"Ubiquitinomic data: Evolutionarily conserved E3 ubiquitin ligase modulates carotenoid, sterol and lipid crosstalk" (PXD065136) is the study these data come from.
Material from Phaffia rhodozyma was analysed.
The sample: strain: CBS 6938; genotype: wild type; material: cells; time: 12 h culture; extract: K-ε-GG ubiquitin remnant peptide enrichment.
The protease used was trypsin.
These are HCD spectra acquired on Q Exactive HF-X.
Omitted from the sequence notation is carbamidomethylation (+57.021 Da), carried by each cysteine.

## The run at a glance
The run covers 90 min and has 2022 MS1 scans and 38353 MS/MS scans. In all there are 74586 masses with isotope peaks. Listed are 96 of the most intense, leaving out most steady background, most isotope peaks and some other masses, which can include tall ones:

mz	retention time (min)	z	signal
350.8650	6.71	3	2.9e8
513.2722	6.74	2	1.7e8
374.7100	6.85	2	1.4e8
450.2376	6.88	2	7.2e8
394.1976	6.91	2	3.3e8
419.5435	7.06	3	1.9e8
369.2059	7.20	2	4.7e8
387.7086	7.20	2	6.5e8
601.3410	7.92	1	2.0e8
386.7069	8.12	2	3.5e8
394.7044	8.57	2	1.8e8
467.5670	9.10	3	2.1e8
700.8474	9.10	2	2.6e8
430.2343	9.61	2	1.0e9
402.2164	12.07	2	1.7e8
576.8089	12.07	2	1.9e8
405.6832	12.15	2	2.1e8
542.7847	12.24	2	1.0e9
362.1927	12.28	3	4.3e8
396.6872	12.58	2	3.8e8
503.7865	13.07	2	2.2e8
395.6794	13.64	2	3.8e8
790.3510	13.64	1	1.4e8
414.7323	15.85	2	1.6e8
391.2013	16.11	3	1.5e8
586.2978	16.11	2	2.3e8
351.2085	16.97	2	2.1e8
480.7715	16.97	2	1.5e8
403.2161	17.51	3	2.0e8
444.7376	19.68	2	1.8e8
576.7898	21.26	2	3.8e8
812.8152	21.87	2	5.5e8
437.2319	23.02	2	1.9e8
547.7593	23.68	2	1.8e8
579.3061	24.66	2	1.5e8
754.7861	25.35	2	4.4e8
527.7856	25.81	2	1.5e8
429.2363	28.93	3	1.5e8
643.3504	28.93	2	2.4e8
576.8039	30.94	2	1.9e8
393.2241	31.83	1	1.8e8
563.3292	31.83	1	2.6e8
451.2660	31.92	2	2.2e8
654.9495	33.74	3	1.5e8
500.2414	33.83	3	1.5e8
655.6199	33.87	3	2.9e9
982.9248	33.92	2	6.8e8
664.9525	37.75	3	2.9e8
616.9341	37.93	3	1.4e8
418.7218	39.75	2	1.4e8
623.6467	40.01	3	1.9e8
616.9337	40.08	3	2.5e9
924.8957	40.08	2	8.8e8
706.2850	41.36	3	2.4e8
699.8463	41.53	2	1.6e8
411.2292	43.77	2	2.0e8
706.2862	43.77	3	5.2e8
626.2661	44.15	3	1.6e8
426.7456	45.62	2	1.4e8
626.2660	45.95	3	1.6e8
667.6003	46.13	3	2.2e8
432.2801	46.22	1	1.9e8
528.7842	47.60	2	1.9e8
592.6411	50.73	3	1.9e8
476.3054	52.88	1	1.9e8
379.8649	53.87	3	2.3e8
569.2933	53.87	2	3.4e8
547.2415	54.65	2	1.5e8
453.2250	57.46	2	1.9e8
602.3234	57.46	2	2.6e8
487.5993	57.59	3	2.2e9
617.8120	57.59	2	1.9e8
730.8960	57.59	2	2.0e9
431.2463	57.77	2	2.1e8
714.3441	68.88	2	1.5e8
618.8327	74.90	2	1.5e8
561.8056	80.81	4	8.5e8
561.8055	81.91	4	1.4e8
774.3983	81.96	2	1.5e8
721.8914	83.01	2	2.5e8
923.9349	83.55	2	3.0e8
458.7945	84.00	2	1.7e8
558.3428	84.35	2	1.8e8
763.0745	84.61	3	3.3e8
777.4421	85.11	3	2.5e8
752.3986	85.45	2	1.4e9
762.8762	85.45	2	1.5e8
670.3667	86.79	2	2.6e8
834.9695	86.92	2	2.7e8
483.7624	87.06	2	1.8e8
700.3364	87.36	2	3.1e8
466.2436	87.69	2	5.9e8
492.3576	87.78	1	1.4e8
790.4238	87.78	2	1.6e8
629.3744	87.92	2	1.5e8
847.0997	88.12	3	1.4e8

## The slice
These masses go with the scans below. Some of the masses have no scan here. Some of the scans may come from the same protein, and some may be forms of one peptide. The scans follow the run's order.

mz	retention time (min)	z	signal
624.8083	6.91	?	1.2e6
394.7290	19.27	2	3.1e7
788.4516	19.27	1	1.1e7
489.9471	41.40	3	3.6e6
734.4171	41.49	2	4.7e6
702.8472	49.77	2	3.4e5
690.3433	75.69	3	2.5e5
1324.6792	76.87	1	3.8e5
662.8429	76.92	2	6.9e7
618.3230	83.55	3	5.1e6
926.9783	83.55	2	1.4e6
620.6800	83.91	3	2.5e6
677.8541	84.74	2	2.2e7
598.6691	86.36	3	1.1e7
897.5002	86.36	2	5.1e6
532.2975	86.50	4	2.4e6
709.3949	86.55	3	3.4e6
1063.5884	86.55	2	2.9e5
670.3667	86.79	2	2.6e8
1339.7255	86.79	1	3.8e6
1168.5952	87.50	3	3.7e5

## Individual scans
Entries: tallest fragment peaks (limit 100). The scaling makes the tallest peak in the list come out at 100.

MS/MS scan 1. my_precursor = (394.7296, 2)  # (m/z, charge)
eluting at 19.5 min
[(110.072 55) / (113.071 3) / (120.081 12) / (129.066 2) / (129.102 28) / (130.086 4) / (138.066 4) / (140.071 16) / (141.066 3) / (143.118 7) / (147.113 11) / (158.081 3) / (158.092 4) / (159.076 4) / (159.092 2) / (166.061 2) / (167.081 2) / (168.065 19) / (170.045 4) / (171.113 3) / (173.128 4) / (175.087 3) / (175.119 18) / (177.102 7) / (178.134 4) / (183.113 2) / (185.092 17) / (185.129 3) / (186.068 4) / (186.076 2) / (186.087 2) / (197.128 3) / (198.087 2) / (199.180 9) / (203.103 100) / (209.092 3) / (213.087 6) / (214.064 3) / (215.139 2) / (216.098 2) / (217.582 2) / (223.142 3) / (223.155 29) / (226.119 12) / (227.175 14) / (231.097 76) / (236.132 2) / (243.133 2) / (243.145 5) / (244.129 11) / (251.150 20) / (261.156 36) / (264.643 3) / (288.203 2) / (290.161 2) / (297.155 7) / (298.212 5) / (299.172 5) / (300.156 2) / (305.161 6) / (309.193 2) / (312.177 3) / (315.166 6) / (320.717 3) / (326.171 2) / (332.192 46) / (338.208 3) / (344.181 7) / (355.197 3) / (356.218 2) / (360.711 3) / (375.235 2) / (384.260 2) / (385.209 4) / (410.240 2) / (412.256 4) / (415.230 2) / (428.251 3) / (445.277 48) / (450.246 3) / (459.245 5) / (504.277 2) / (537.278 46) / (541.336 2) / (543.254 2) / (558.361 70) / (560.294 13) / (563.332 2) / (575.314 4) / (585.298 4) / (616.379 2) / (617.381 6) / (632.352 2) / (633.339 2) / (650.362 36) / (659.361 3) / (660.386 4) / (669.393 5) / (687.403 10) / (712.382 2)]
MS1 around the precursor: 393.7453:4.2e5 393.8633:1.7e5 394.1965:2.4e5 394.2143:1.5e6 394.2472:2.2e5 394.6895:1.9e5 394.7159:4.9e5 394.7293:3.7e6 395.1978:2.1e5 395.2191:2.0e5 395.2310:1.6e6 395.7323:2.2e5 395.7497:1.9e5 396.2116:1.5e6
Assignments: 147.11 = y1+; 261.16 = y2+; 332.19 = y3+; 445.28 = y4+; 223.14 = y4++; 558.36 = y5+; 687.40 = y6+; 231.10 = b2+; 344.18 = b3+; 129.10 = y1-H2O+; 130.09 = y1-NH3+; 243.15 = y2-H2O+; 244.13 = y2-NH3+; 315.17 = y3-NH3+; 428.25 = y4-NH3+; 541.34 = y5-NH3+; 669.39 = y6-H2O+; 213.09 = b2-H2O+; 326.17 = b3-H2O+; 203.10 = a2+; 158.09 = internal AN-CO; 185.13 = internal LA; 186.09 = internal AN; 199.18 = internal IL-CO; 215.14 = internal EI-CO; 227.18 = internal IL; 243.13 = internal EI; 298.21 = internal ILA; 299.17 = internal LAN; 338.21 = internal EIL-H2O; 356.22 = internal EIL; 412.26 = internal ILAN
Peptide candidates:
1) TEILANK - 99%
From: 60S acidic ribosomal protein P0 (A0A0F7SKR3, Phaffia rhodozyma)

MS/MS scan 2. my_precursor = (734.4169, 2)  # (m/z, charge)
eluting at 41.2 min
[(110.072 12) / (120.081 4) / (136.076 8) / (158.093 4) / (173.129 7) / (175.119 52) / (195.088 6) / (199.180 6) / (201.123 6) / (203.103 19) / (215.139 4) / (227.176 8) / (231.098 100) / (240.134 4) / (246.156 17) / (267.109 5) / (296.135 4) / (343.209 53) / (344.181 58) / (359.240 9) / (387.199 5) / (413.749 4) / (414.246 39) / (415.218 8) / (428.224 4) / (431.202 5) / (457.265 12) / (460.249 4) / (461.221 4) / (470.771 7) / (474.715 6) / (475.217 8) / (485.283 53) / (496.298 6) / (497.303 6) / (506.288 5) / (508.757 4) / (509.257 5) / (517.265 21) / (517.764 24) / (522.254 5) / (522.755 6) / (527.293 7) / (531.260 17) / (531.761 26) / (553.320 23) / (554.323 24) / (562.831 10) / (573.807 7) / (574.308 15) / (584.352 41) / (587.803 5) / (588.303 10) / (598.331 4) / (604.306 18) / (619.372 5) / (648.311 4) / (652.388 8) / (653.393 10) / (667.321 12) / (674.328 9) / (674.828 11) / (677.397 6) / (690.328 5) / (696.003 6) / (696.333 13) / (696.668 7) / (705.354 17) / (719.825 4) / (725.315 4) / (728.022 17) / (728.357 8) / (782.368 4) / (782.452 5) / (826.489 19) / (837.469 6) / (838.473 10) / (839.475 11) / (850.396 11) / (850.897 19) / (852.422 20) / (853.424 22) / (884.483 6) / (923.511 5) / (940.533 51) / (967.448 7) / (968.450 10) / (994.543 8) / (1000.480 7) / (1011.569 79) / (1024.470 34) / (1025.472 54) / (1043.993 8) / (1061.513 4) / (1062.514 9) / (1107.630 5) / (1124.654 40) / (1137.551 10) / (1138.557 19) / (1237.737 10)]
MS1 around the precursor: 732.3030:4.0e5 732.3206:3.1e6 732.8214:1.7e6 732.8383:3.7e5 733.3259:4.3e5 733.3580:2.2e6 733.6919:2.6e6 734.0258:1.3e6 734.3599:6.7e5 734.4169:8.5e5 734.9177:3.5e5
Compared with scan 1, this peptide measures about 679.37 Da heavier. The peaks in common include that scan's b2+ and b3+. Shifted by that mass, divided by the ion's charge: scan 1's y1+ to 826.49 (y7+ here), y2+ to 940.53 (y8+ here), y3+ to 1011.57 (y9+ here), y4+ to 1124.65 (y10+ here), y4++ to 562.83 (y10++ here).
Assignments: 175.12 = y1+; 246.16 = y2+; 343.21 = y3+; 414.25 = y4+; 485.28 = y5+; 584.35 = y6+; 826.49 = y7+; 413.75 = y7++; 940.53 = y8+; 470.77 = y8++; 1011.57 = y9+; 506.29 = y9++; 1124.65 = y10+; 562.83 = y10++; 1237.74 = y11+; 619.37 = y11++; 231.10 = b2+; 344.18 = b3+; 457.27 = b4+; 884.48 = b7+; 158.09 = y1-NH3+; 923.51 = y8-NH3+; 994.54 = y9-NH3+; 554.32 = y10-NH3++; 203.10 = a2+; 199.18 = internal IL-CO; 227.18 = internal IL; 240.13 = internal AAP; 428.22 = internal ANK[GG]; 527.29 = internal ANK[GG]V
Peptide candidates:
1) TEILANK[GG]VAAPAR - 99%
From: 60S acidic ribosomal protein P0 (A0A0F7SKR3, Phaffia rhodozyma)

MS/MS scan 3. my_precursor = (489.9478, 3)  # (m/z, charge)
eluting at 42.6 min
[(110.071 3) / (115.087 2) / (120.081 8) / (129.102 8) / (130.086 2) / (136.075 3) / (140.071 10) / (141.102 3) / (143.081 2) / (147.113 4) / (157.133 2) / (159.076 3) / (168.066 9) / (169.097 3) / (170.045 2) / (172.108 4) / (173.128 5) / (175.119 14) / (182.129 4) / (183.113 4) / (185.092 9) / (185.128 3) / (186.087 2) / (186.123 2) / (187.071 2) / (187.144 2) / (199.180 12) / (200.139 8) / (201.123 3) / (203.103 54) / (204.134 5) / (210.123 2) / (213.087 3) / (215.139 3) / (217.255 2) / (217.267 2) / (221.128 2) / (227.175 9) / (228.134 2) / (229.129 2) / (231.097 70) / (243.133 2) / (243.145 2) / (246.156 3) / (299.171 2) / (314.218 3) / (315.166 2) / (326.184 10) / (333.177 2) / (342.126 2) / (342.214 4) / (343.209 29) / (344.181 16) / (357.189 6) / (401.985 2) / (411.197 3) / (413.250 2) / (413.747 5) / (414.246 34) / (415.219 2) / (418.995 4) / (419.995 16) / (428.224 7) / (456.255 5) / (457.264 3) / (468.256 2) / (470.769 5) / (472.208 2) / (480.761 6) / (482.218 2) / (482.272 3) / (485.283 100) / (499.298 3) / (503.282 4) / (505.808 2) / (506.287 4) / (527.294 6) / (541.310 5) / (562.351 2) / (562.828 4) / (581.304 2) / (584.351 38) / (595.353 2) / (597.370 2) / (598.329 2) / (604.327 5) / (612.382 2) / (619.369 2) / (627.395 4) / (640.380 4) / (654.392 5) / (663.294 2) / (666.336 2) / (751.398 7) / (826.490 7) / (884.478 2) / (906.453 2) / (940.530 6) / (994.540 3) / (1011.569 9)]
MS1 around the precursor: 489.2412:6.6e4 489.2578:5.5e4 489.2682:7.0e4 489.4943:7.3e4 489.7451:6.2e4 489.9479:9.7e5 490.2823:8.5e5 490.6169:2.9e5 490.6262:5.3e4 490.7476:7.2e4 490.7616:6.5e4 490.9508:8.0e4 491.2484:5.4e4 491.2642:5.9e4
The same neutral mass as scan 2, in a different charge state. The peaks in common include that scan's y7+, y7++, y8+, y8++, y9+, y9++, y10++ and y11++.
Assignments: 175.12 = y1+; 246.16 = y2+; 343.21 = y3+; 172.11 = y3++; 414.25 = y4+; 485.28 = y5+; 243.15 = y5++; 584.35 = y6+; 826.49 = y7+; 413.75 = y7++; 940.53 = y8+; 470.77 = y8++; 1011.57 = y9+; 506.29 = y9++; 562.83 = y10++; 619.37 = y11++; 413.25 = y11+++; 231.10 = b2+; 344.18 = b3+; 457.26 = b4+; 884.48 = b7+; 229.13 = y2-NH3+; 326.18 = y3-NH3+; 468.26 = y5-NH3+; 994.54 = y9-NH3+; 213.09 = b2-H2O+; 203.10 = a2+; 115.09 = internal AA-CO; 141.10 = internal AP-CO; 143.08 = internal AA; 157.13 = internal LA-CO; 169.10 = internal AP; 185.13 = internal LA; 186.09 = internal AN; 199.18 = internal IL-CO; 215.14 = internal EI-CO; 227.18 = internal IL; 243.13 = internal EI; 299.17 = internal LAN; 314.22 = internal K[GG]V-CO; 342.21 = internal K[GG]V; 357.19 = internal NK[GG]; 428.22 = internal ANK[GG]; 456.26 = internal NK[GG]V; 527.29 = internal ANK[GG]V; 541.31 = internal LANK[GG]
Peptide candidates:
1) TEILANK[GG]VAAPAR - 99%
From: 60S acidic ribosomal protein P0 (A0A0F7SKR3, Phaffia rhodozyma)

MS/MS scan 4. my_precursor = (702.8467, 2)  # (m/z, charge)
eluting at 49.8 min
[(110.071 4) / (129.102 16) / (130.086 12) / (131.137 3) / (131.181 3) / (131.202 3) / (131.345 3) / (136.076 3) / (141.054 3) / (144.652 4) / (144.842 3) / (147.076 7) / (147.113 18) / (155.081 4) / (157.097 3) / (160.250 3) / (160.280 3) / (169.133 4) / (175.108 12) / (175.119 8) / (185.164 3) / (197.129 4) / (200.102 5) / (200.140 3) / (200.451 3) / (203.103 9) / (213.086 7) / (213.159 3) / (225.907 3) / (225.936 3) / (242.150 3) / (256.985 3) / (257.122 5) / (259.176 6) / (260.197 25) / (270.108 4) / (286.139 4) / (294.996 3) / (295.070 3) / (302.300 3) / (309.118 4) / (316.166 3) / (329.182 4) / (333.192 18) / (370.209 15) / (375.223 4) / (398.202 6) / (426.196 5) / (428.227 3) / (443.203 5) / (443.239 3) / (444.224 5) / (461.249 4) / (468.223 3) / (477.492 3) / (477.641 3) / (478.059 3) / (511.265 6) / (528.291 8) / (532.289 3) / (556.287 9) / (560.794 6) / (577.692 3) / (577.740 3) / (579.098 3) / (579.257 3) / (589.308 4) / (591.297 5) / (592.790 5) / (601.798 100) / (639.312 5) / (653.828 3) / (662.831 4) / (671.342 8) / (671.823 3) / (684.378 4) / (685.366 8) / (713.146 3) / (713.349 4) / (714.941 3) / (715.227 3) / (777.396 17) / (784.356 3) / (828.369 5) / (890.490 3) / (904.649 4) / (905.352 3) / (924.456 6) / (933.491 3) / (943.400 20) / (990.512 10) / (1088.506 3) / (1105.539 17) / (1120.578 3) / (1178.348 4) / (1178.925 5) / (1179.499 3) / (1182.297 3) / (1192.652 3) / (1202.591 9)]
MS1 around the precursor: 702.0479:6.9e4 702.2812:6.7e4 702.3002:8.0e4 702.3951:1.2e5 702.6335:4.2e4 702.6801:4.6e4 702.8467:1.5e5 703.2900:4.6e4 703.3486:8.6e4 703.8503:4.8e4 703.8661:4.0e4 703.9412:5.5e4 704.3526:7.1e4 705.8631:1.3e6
Assignments: none made
Peptide candidates: none found

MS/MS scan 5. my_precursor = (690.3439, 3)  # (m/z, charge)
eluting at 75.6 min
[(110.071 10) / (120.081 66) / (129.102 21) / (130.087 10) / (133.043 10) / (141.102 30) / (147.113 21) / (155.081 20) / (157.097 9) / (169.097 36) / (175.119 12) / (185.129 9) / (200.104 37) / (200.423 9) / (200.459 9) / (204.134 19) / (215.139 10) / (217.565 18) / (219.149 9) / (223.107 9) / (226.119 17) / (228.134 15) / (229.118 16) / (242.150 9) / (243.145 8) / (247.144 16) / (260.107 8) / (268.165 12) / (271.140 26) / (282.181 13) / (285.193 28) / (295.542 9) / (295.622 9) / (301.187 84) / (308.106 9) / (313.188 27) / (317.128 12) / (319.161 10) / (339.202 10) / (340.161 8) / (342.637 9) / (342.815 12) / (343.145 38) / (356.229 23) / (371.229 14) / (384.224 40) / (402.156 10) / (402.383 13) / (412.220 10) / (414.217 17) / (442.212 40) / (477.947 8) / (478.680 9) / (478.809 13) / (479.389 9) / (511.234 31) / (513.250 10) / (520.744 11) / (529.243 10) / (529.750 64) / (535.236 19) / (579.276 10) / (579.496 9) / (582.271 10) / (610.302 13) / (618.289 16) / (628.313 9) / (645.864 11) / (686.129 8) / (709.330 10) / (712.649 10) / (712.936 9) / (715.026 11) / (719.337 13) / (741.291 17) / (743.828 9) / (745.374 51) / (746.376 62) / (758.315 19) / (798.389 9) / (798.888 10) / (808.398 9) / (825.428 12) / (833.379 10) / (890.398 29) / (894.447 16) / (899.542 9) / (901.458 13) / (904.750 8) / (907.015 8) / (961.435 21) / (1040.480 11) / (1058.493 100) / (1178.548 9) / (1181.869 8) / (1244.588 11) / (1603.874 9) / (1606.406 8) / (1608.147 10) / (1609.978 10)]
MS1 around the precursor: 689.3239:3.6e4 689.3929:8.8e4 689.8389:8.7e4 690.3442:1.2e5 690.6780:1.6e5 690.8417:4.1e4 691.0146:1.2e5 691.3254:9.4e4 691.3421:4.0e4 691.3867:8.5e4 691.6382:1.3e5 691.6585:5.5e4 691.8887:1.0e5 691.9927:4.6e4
Assignments: 147.11 = y1+; 204.13 = y2+; 301.19 = y3+; 618.29 = y6+; 719.34 = y7+; 833.38 = y8+; 890.40 = y9+; 961.44 = y10+; 1058.49 = y11+; 529.75 = y11++; 579.28 = y12++; 1244.59 = y13+; 200.10 = b3+; 313.19 = b4+; 384.22 = b5+; 825.43 = b9+; 129.10 = y1-H2O+; 130.09 = y1-NH3+; 412.22 = y4-H2O+; 1040.48 = y11-H2O+; 520.74 = y11-H2O++; 709.33 = b8-NH3+; 808.40 = b9-NH3+; 894.45 = b10-H2O+; 285.19 = a4+; 356.23 = a5+; 226.12 = internal PAG; 242.15 = internal GAL; 268.17 = internal VPA; 282.18 = internal LAP; 340.16 = internal PAGN; 343.15 = internal PMN; 442.21 = internal PMNV; 529.24 = internal PMNVS; 628.31 = internal PMNVSV
Peptide candidates:
1) AGALAPMNVSVPAGNTGMEPGK - 99%
From: 60S acidic ribosomal protein P0 (A0A0F7SKR3, Phaffia rhodozyma)

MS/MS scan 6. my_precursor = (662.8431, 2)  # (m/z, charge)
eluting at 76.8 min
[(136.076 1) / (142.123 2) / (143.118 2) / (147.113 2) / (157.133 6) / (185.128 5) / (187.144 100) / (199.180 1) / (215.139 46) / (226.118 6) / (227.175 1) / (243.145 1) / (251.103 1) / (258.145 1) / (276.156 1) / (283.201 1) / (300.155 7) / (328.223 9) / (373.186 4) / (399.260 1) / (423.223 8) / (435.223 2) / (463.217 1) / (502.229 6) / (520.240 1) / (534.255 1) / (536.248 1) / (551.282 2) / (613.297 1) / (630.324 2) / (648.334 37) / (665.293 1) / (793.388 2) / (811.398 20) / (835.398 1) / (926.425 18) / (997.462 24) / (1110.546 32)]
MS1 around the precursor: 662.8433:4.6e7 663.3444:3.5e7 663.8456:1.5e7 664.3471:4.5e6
Assignments: 147.11 = y1+; 276.16 = y2+; 423.22 = y3+; 551.28 = y4+; 648.33 = y5+; 811.40 = y6+; 926.43 = y7+; 997.46 = y8+; 1110.55 = y9+; 215.14 = b2+; 328.22 = b3+; 399.26 = b4+; 258.15 = y2-H2O+; 534.26 = y4-NH3+; 630.32 = y5-H2O+; 793.39 = y6-H2O+; 187.14 = a2+; 157.13 = internal LA-CO; 185.13 = internal LA; 199.18 = internal IL-CO; 226.12 = internal PQ; 227.18 = internal IL; 300.16 = internal LAD; 373.19 = internal PQF; 463.22 = internal LADY; 502.23 = internal PQFE; 536.25 = internal YPQF; 136.08 = imm. Y
Peptide candidates:
1) TILADYPQFEK - 99%
From: 60S acidic ribosomal protein P0 (A0A0F7SKR3, Phaffia rhodozyma)

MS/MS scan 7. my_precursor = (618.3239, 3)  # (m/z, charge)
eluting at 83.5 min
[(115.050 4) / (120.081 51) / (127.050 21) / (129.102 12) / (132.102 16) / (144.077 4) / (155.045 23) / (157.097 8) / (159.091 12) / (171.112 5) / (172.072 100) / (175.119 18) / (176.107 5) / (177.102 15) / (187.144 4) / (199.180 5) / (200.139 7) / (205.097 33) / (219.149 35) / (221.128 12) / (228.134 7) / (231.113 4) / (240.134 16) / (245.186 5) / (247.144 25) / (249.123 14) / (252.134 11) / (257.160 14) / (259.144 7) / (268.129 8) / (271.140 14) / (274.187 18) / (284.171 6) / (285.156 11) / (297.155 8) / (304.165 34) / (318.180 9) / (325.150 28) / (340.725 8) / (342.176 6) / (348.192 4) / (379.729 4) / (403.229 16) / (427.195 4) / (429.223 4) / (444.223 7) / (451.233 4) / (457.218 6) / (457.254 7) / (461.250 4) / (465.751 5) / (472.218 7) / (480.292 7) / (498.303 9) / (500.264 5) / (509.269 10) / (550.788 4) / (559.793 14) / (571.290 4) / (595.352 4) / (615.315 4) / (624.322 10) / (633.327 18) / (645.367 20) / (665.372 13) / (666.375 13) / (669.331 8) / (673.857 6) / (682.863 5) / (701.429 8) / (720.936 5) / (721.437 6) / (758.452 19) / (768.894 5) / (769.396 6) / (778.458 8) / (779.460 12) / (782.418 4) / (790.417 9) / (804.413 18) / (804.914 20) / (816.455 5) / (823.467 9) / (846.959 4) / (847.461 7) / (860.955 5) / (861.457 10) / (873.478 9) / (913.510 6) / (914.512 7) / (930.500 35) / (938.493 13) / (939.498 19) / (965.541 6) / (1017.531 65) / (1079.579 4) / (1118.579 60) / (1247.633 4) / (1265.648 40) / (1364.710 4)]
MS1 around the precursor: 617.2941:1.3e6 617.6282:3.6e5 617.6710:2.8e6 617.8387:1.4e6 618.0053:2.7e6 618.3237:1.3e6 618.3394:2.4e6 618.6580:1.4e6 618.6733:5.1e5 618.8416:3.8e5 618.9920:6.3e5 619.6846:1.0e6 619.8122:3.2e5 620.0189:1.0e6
Assignments: 175.12 = y1+; 274.19 = y2+; 403.23 = y3+; 645.37 = y4+; 758.45 = y5+; 379.73 = y5++; 873.48 = y6+; 930.50 = y7+; 465.75 = y7++; 1017.53 = y8+; 509.27 = y8++; 1118.58 = y9+; 559.79 = y9++; 1265.65 = y10+; 633.33 = y10++; 1364.71 = y11+; 682.86 = y11++; 172.07 = b2+; 285.16 = b3+; 342.18 = b4+; 500.26 = y8-H2O++; 550.79 = y9-H2O++; 1247.63 = y10-H2O+; 624.32 = y10-H2O++; 673.86 = y11-H2O++; 155.05 = b2-NH3+; 268.13 = b3-NH3+; 325.15 = b4-NH3+; 472.22 = b5-NH3+; 571.29 = b6-NH3+; 144.08 = a2+; 257.16 = a3+; 171.11 = internal IG; 177.10 = internal GF-CO; 200.14 = internal NI-CO; 205.10 = internal GF; 219.15 = internal FV-CO; 221.13 = internal FT-CO; 228.13 = internal NI; 231.11 = internal FT-H2O; 247.14 = internal FV; 249.12 = internal FT; 304.17 = internal GFV; 318.18 = internal IGF; 348.19 = internal VFT; 451.23 = internal GFVF; 120.08 = imm. F
Peptide candidates:
1) GNIGFVFTSGDLK[GG]EVR - 99%
From: 60S acidic ribosomal protein P0 (A0A0F7SKR3, Phaffia rhodozyma)

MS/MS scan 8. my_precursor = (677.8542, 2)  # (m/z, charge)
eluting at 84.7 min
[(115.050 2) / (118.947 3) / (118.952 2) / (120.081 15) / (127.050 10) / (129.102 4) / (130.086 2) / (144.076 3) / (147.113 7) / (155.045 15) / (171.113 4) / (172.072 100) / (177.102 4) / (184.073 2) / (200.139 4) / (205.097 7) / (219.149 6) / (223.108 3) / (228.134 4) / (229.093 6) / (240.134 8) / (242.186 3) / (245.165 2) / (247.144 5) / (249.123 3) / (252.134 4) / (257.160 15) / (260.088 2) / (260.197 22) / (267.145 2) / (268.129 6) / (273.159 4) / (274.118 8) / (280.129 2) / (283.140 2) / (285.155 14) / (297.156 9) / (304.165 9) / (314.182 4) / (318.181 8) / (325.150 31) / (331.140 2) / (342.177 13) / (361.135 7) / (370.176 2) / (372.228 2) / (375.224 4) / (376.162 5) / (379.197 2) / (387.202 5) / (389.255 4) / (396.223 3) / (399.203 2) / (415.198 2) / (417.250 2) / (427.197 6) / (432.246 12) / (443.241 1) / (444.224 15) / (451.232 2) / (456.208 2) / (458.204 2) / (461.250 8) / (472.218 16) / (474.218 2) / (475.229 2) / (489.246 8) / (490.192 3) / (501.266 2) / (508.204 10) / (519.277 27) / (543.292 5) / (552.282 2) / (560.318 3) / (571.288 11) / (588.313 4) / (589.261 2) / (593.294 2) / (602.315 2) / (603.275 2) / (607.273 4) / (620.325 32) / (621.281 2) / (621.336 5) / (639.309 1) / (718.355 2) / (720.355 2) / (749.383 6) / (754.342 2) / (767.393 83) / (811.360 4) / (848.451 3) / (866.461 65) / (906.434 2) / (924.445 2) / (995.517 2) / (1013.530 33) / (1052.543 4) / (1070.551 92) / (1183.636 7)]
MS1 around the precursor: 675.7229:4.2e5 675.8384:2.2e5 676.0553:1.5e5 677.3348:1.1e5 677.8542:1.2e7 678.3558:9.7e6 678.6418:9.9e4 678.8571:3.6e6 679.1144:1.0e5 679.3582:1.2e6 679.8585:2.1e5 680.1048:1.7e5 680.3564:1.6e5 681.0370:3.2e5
Compared with scan 7, the neutral mass is about 498.26 Da lighter. Shared peaks include that scan's b2+, b3+ and b4+. Shifted by that mass: scan 7's y4+ to 147.11 (y1+ here), y5+ to 260.20 (y2+ here), y6+ to 375.22 (y3+ here), y7+ to 432.25 (y4+ here), y8+ to 519.28 (y5+ here).
Assignments: 147.11 = y1+; 260.20 = y2+; 375.22 = y3+; 432.25 = y4+; 519.28 = y5+; 620.33 = y6+; 767.39 = y7+; 866.46 = y8+; 1013.53 = y9+; 1070.55 = y10+; 1183.64 = y11+; 172.07 = b2+; 285.16 = b3+; 342.18 = b4+; 489.25 = b5+; 588.31 = b6+; 129.10 = y1-H2O+; 130.09 = y1-NH3+; 242.19 = y2-H2O+; 501.27 = y5-H2O+; 602.32 = y6-H2O+; 749.38 = y7-H2O+; 848.45 = y8-H2O+; 995.52 = y9-H2O+; 1052.54 = y10-H2O+; 155.05 = b2-NH3+; 267.15 = b3-H2O+; 268.13 = b3-NH3+; 325.15 = b4-NH3+; 472.22 = b5-NH3+; 571.29 = b6-NH3+; 718.36 = b7-NH3+; 906.43 = b9-NH3+; 144.08 = a2+; 257.16 = a3+; 314.18 = a4+; 461.25 = a5+; 560.32 = a6+; 171.11 = internal IG; 177.10 = internal GF-CO; 200.14 = internal NI-CO; 205.10 = internal GF; 219.15 = internal FV-CO; 228.13 = internal NI; 247.14 = internal FV; 249.12 = internal FT; 260.09 = internal SGD; 304.17 = internal GFV; 318.18 = internal IGF; 361.14 = internal TSGD; 417.25 = internal IGFV; 451.23 = internal GFVF; 120.08 = imm. F
Peptide candidates:
1) GNIGFVFTSGDLK - 99%
From: 60S acidic ribosomal protein P0 (A0A0F7SKR3, Phaffia rhodozyma)

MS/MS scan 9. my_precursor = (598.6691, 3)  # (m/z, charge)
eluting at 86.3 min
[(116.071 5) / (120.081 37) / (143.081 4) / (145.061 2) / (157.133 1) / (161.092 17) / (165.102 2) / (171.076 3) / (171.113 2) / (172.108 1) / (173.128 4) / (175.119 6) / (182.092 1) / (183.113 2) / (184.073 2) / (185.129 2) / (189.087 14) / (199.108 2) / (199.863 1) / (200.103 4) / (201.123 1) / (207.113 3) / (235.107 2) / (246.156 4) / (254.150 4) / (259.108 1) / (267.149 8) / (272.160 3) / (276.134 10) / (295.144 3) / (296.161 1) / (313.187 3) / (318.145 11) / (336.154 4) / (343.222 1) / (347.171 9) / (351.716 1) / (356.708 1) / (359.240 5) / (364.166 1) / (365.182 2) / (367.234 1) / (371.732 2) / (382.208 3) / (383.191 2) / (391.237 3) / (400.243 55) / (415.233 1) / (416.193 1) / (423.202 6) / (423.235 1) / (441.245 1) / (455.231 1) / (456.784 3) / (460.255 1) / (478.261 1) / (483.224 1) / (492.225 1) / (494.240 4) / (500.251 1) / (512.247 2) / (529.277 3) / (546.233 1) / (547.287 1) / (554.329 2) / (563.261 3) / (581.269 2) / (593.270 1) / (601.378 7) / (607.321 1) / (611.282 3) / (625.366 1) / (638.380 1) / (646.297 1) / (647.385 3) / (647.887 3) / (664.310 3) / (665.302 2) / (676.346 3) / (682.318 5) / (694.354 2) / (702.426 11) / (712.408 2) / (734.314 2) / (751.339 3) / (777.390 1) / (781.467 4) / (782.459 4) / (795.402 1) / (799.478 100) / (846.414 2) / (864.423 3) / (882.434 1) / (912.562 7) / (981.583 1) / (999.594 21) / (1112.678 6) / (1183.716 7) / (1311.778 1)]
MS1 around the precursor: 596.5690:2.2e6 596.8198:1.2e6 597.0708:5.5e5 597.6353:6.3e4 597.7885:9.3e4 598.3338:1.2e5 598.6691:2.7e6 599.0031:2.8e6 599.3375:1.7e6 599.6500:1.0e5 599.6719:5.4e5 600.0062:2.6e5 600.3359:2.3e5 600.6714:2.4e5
Assignments: 175.12 = y1+; 246.16 = y2+; 359.24 = y3+; 601.38 = y4+; 702.43 = y5+; 351.72 = y5++; 799.48 = y6+; 400.24 = y6++; 912.56 = y7+; 456.78 = y7++; 999.59 = y8+; 1112.68 = y9+; 1183.72 = y10+; 1311.78 = y11+; 189.09 = b2+; 336.15 = b3+; 483.22 = b4+; 611.28 = b5+; 682.32 = b6+; 795.40 = b7+; 882.43 = b8+; 781.47 = y6-H2O+; 782.46 = y6-NH3+; 391.24 = y6-H2O++; 981.58 = y8-H2O+; 647.39 = y11-H2O++; 171.08 = b2-H2O+; 318.15 = b3-H2O+; 593.27 = b5-H2O+; 664.31 = b6-H2O+; 777.39 = b7-H2O+; 864.42 = b8-H2O+; 161.09 = a2+; 455.23 = a4+; 157.13 = internal AL-CO; 171.11 = internal PT-CO; 172.11 = internal QA-CO; 173.13 = internal LS-CO; 183.11 = internal LS-H2O; 185.13 = internal AL; 199.11 = internal PT; 200.10 = internal QA; 201.12 = internal LS; 207.11 = internal SF-CO; 235.11 = internal SF; 254.15 = internal ALS-H2O; 267.15 = internal FF-CO; 272.16 = internal ALS; 276.13 = internal FQ; 295.14 = internal FF; 313.19 = internal QAL; 347.17 = internal FQA; 423.20 = internal FFQ; 423.24 = internal PTK[GG]-H2O; 441.25 = internal PTK[GG]; 460.26 = internal FQAL; 494.24 = internal FFQA; 554.33 = internal IPTK[GG]; 625.37 = internal PTK[GG]IA; 120.08 = imm. F; 647.89 = y11-H2O++ M+1
Peptide candidates:
1) TSFFQALSIPTK[GG]IAR - 99%
From: 60S acidic ribosomal protein P0 (A0A0F7SKR3, Phaffia rhodozyma)

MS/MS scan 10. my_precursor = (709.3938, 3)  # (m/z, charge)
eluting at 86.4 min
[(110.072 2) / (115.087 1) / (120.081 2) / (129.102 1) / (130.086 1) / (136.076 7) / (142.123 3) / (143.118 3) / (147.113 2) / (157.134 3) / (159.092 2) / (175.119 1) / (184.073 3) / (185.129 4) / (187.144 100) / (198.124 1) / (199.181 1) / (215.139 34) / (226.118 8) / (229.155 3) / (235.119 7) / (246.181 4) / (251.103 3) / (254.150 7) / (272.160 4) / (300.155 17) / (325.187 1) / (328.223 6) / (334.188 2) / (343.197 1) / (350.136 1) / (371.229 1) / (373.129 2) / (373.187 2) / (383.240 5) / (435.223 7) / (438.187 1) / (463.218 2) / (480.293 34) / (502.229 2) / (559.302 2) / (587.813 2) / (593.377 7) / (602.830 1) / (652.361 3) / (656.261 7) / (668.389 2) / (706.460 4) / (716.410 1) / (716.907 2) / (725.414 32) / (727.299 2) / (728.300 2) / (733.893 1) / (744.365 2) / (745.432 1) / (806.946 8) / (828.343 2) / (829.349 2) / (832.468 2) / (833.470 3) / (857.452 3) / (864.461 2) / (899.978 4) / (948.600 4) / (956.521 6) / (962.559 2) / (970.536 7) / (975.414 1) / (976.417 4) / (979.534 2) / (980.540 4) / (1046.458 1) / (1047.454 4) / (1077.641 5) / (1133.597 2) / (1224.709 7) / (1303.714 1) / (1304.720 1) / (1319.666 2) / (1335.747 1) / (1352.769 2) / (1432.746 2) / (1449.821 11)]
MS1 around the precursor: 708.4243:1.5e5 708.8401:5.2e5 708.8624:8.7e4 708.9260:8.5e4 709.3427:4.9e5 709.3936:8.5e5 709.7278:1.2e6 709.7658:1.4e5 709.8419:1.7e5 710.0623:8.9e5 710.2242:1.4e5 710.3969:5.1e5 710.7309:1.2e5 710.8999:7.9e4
Against scan 6, the neutral mass is about 801.49 Da heavier. Recurring here: scan 6's b2+, b3+ and y1+. Shifted by that mass: scan 6's y2+ to 1077.64 (y8+ here), y3+ to 1224.71 (y9+ here), y4+ to 1352.77 (y10+ here), y5+ to 1449.82 (y11+ here).
Assignments: 147.11 = y1+; 246.18 = y2+; 383.24 = y3+; 480.29 = y4+; 593.38 = y5+; 706.46 = y6+; 948.60 = y7+; 1077.64 = y8+; 1224.71 = y9+; 1352.77 = y10+; 1449.82 = y11+; 725.41 = y11++; 806.95 = y12++; 864.46 = y13++; 899.98 = y14++; 956.52 = y15++; 215.14 = b2+; 328.22 = b3+; 129.10 = y1-H2O+; 130.09 = y1-NH3+; 229.16 = y2-NH3+; 1335.75 = y10-NH3+; 716.41 = y11-H2O++; 716.91 = y11-NH3++; 187.14 = a2+; 157.13 = internal LA-CO; 185.13 = internal LA; 198.12 = internal PQ-CO; 226.12 = internal PQ; 235.12 = internal PH; 300.16 = internal LAD; 334.19 = internal PHV; 350.14 = internal ADY; 373.19 = internal PQF; 463.22 = internal LADY; 502.23 = internal PQFE; 744.37 = internal PQFEK[GG]; 857.45 = internal PQFEK[GG]L; 110.07 = imm. H; 120.08 = imm. F; 136.08 = imm. Y
Peptide candidates:
1) TILADYPQFEK[GG]LLPHVK - 99%
From: 60S acidic ribosomal protein P0 (A0A0F7SKR3, Phaffia rhodozyma)

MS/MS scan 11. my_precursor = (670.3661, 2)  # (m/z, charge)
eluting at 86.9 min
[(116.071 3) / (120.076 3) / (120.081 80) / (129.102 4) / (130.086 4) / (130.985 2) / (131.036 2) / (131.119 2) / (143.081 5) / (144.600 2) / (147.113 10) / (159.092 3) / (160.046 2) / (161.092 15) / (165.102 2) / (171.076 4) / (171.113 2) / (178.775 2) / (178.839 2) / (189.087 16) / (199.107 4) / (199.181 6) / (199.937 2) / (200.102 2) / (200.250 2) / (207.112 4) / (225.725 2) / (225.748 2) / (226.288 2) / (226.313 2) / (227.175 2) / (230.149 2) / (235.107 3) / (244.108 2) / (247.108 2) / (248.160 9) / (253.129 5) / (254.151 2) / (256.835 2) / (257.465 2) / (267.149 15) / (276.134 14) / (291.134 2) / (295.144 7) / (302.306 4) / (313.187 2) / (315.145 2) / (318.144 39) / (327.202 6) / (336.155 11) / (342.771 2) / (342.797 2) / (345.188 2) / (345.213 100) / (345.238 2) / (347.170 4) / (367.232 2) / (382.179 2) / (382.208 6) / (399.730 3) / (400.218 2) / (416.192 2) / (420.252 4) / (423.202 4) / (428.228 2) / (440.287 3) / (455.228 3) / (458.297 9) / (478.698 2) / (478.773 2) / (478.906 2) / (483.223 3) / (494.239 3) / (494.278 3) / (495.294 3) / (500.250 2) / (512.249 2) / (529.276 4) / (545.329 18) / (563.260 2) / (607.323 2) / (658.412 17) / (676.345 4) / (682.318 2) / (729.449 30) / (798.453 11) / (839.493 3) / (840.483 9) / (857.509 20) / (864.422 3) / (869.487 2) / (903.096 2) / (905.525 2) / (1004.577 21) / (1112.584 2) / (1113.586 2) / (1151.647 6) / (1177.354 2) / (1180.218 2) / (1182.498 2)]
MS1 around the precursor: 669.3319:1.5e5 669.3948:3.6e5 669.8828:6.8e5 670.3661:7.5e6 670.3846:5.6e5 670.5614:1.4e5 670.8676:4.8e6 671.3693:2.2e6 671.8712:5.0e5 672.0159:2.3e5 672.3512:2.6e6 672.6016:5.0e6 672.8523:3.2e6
Compared with scan 9, this peptide measures about 454.27 Da lighter. Recurring here: scan 9's b2+, b3+, b4+ and b6+. Moved by the same mass: scan 9's y4+ to 147.11 (y1+ here), y5+ to 248.16 (y2+ here), y6+ to 345.21 (y3+ here), y7+ to 458.30 (y4+ here), y8+ to 545.33 (y5+ here).
Assignments: 147.11 = y1+; 248.16 = y2+; 345.21 = y3+; 458.30 = y4+; 545.33 = y5+; 658.41 = y6+; 729.45 = y7+; 857.51 = y8+; 1004.58 = y9+; 1151.65 = y10+; 189.09 = b2+; 336.16 = b3+; 483.22 = b4+; 682.32 = b6+; 129.10 = y1-H2O+; 130.09 = y1-NH3+; 230.15 = y2-H2O+; 327.20 = y3-H2O+; 440.29 = y4-H2O+; 839.49 = y8-H2O+; 840.48 = y8-NH3+; 420.25 = y8-H2O++; 494.28 = y9-NH3++; 171.08 = b2-H2O+; 318.14 = b3-H2O+; 864.42 = b8-H2O+; 161.09 = a2+; 455.23 = a4+; 171.11 = internal PT-CO; 199.11 = internal PT; 200.10 = internal QA; 207.11 = internal SF-CO; 235.11 = internal SF; 267.15 = internal FF-CO; 276.13 = internal FQ; 295.14 = internal FF; 313.19 = internal QAL; 347.17 = internal FQA; 382.18 = internal SFF; 400.22 = internal QALS; 423.20 = internal FFQ; 494.24 = internal FFQA; 120.08 = imm. F
Peptide candidates:
1) TSFFQALSIPTK - 99%
From: 60S acidic ribosomal protein P0 (A0A0F7SKR3, Phaffia rhodozyma)

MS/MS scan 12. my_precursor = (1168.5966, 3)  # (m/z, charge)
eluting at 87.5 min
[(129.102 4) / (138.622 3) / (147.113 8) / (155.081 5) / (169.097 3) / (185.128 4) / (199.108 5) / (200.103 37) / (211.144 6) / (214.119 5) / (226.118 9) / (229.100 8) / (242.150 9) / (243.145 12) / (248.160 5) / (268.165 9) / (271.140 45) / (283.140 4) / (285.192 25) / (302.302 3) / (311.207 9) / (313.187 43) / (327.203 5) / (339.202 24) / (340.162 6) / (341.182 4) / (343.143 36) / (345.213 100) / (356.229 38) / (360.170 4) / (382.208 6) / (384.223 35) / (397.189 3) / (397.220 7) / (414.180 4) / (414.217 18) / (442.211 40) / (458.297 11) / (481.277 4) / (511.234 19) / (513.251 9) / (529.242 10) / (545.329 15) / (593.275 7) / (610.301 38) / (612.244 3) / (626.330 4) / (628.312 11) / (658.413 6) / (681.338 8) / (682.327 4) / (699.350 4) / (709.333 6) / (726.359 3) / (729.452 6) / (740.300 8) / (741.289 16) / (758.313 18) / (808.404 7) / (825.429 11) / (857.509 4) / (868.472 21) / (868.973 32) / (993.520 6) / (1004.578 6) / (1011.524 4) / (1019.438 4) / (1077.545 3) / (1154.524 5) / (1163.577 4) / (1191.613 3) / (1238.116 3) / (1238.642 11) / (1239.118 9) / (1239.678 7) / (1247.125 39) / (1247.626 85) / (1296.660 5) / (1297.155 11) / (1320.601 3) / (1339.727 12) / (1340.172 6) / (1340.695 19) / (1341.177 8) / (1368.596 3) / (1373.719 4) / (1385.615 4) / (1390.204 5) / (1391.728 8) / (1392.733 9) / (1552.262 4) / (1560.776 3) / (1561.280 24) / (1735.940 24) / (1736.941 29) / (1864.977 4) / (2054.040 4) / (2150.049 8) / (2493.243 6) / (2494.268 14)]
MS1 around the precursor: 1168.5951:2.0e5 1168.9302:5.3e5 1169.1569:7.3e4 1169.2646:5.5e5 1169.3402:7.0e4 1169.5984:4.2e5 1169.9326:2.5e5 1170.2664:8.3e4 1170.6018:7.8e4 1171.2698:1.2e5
Compared with scan 5, this peptide measures about 1434.76 Da heavier. Shared peaks include scan 5's b3+, b4+, b5+, b9+ and y1+. Moved by the same mass, divided by the ion's charge: scan 5's y3+ to 1735.94 (y15+ here), y11+ to 2493.24 (y23+ here), y11++ to 1247.13 (y23++ here), y12++ to 1296.66 (y24++ here).
Assignments: 147.11 = y1+; 248.16 = y2+; 345.21 = y3+; 458.30 = y4+; 545.33 = y5+; 658.41 = y6+; 729.45 = y7+; 857.51 = y8+; 1004.58 = y9+; 1339.73 = y12+; 1735.94 = y15+; 868.47 = y15++; 1864.98 = y16+; 1077.55 = y19++; 2493.24 = y23+; 1247.13 = y23++; 1296.66 = y24++; 1340.17 = y25++; 1560.78 = y29++; 200.10 = b3+; 313.19 = b4+; 384.22 = b5+; 481.28 = b6+; 726.36 = b8+; 825.43 = b9+; 1011.52 = b11+; 129.10 = y1-H2O+; 327.20 = y3-H2O+; 1238.12 = y23-H2O++; 1552.26 = y29-NH3++; 709.33 = b8-NH3+; 808.40 = b9-NH3+; 993.52 = b11-H2O+; 285.19 = a4+; 356.23 = a5+; 226.12 = internal PAG; 242.15 = internal GAL; 268.17 = internal VPA; 340.16 = internal PAGN; 343.14 = internal PMN; 397.22 = internal PGK[GG]; 414.18 = internal APMN; 442.21 = internal PMNV; 529.24 = internal PMNVS; 628.31 = internal PMNVSV; 868.97 = y15++ M+1; 1247.63 = y23++ M+1; 1297.16 = y24++ M+1; 1736.94 = y15+ M+1
Peptide candidates:
1) AGALAPMNVSVPAGNTGMEPGK[GG]TSFFQALSIPTK - 99%
From: 60S acidic ribosomal protein P0 (A0A0F7SKR3, Phaffia rhodozyma)

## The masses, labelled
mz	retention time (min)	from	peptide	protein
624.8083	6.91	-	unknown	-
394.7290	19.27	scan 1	TEILANK	60S acidic ribosomal protein P0 (A0A0F7SKR3)
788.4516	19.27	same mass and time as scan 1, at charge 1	TEILANK	60S acidic ribosomal protein P0 (A0A0F7SKR3)
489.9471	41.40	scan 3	TEILANK[GG]VAAPAR	60S acidic ribosomal protein P0 (A0A0F7SKR3)
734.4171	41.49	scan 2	TEILANK[GG]VAAPAR	60S acidic ribosomal protein P0 (A0A0F7SKR3)
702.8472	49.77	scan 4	unknown	-
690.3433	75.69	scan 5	AGALAPMNVSVPAGNTGMEPGK	60S acidic ribosomal protein P0 (A0A0F7SKR3)
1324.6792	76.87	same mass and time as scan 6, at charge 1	TILADYPQFEK	60S acidic ribosomal protein P0 (A0A0F7SKR3)
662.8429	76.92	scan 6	TILADYPQFEK	60S acidic ribosomal protein P0 (A0A0F7SKR3)
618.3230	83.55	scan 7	GNIGFVFTSGDLK[GG]EVR	60S acidic ribosomal protein P0 (A0A0F7SKR3)
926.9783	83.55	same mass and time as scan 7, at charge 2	GNIGFVFTSGDLK[GG]EVR	60S acidic ribosomal protein P0 (A0A0F7SKR3)
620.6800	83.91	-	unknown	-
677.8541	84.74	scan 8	GNIGFVFTSGDLK	60S acidic ribosomal protein P0 (A0A0F7SKR3)
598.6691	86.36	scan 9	TSFFQALSIPTK[GG]IAR	60S acidic ribosomal protein P0 (A0A0F7SKR3)
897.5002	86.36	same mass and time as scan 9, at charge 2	TSFFQALSIPTK[GG]IAR	60S acidic ribosomal protein P0 (A0A0F7SKR3)
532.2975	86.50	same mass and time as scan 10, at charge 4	TILADYPQFEK[GG]LLPHVK	60S acidic ribosomal protein P0 (A0A0F7SKR3)
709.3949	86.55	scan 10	TILADYPQFEK[GG]LLPHVK	60S acidic ribosomal protein P0 (A0A0F7SKR3)
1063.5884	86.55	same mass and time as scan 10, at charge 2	TILADYPQFEK[GG]LLPHVK	60S acidic ribosomal protein P0 (A0A0F7SKR3)
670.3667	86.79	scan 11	TSFFQALSIPTK	60S acidic ribosomal protein P0 (A0A0F7SKR3)
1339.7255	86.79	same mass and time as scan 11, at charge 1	TSFFQALSIPTK	60S acidic ribosomal protein P0 (A0A0F7SKR3)
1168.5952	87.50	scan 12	AGALAPMNVSVPAGNTGMEPGK[GG]TSFFQALSIPTK	60S acidic ribosomal protein P0 (A0A0F7SKR3)

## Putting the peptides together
- Scans 1, 2, 3, 5, 6, 7, 8, 9, 10, 11 and 12: 10 peptides of 60S acidic ribosomal protein P0 (A0A0F7SKR3, Phaffia rhodozyma). These scans cover residues 65-147 of its 312 residues.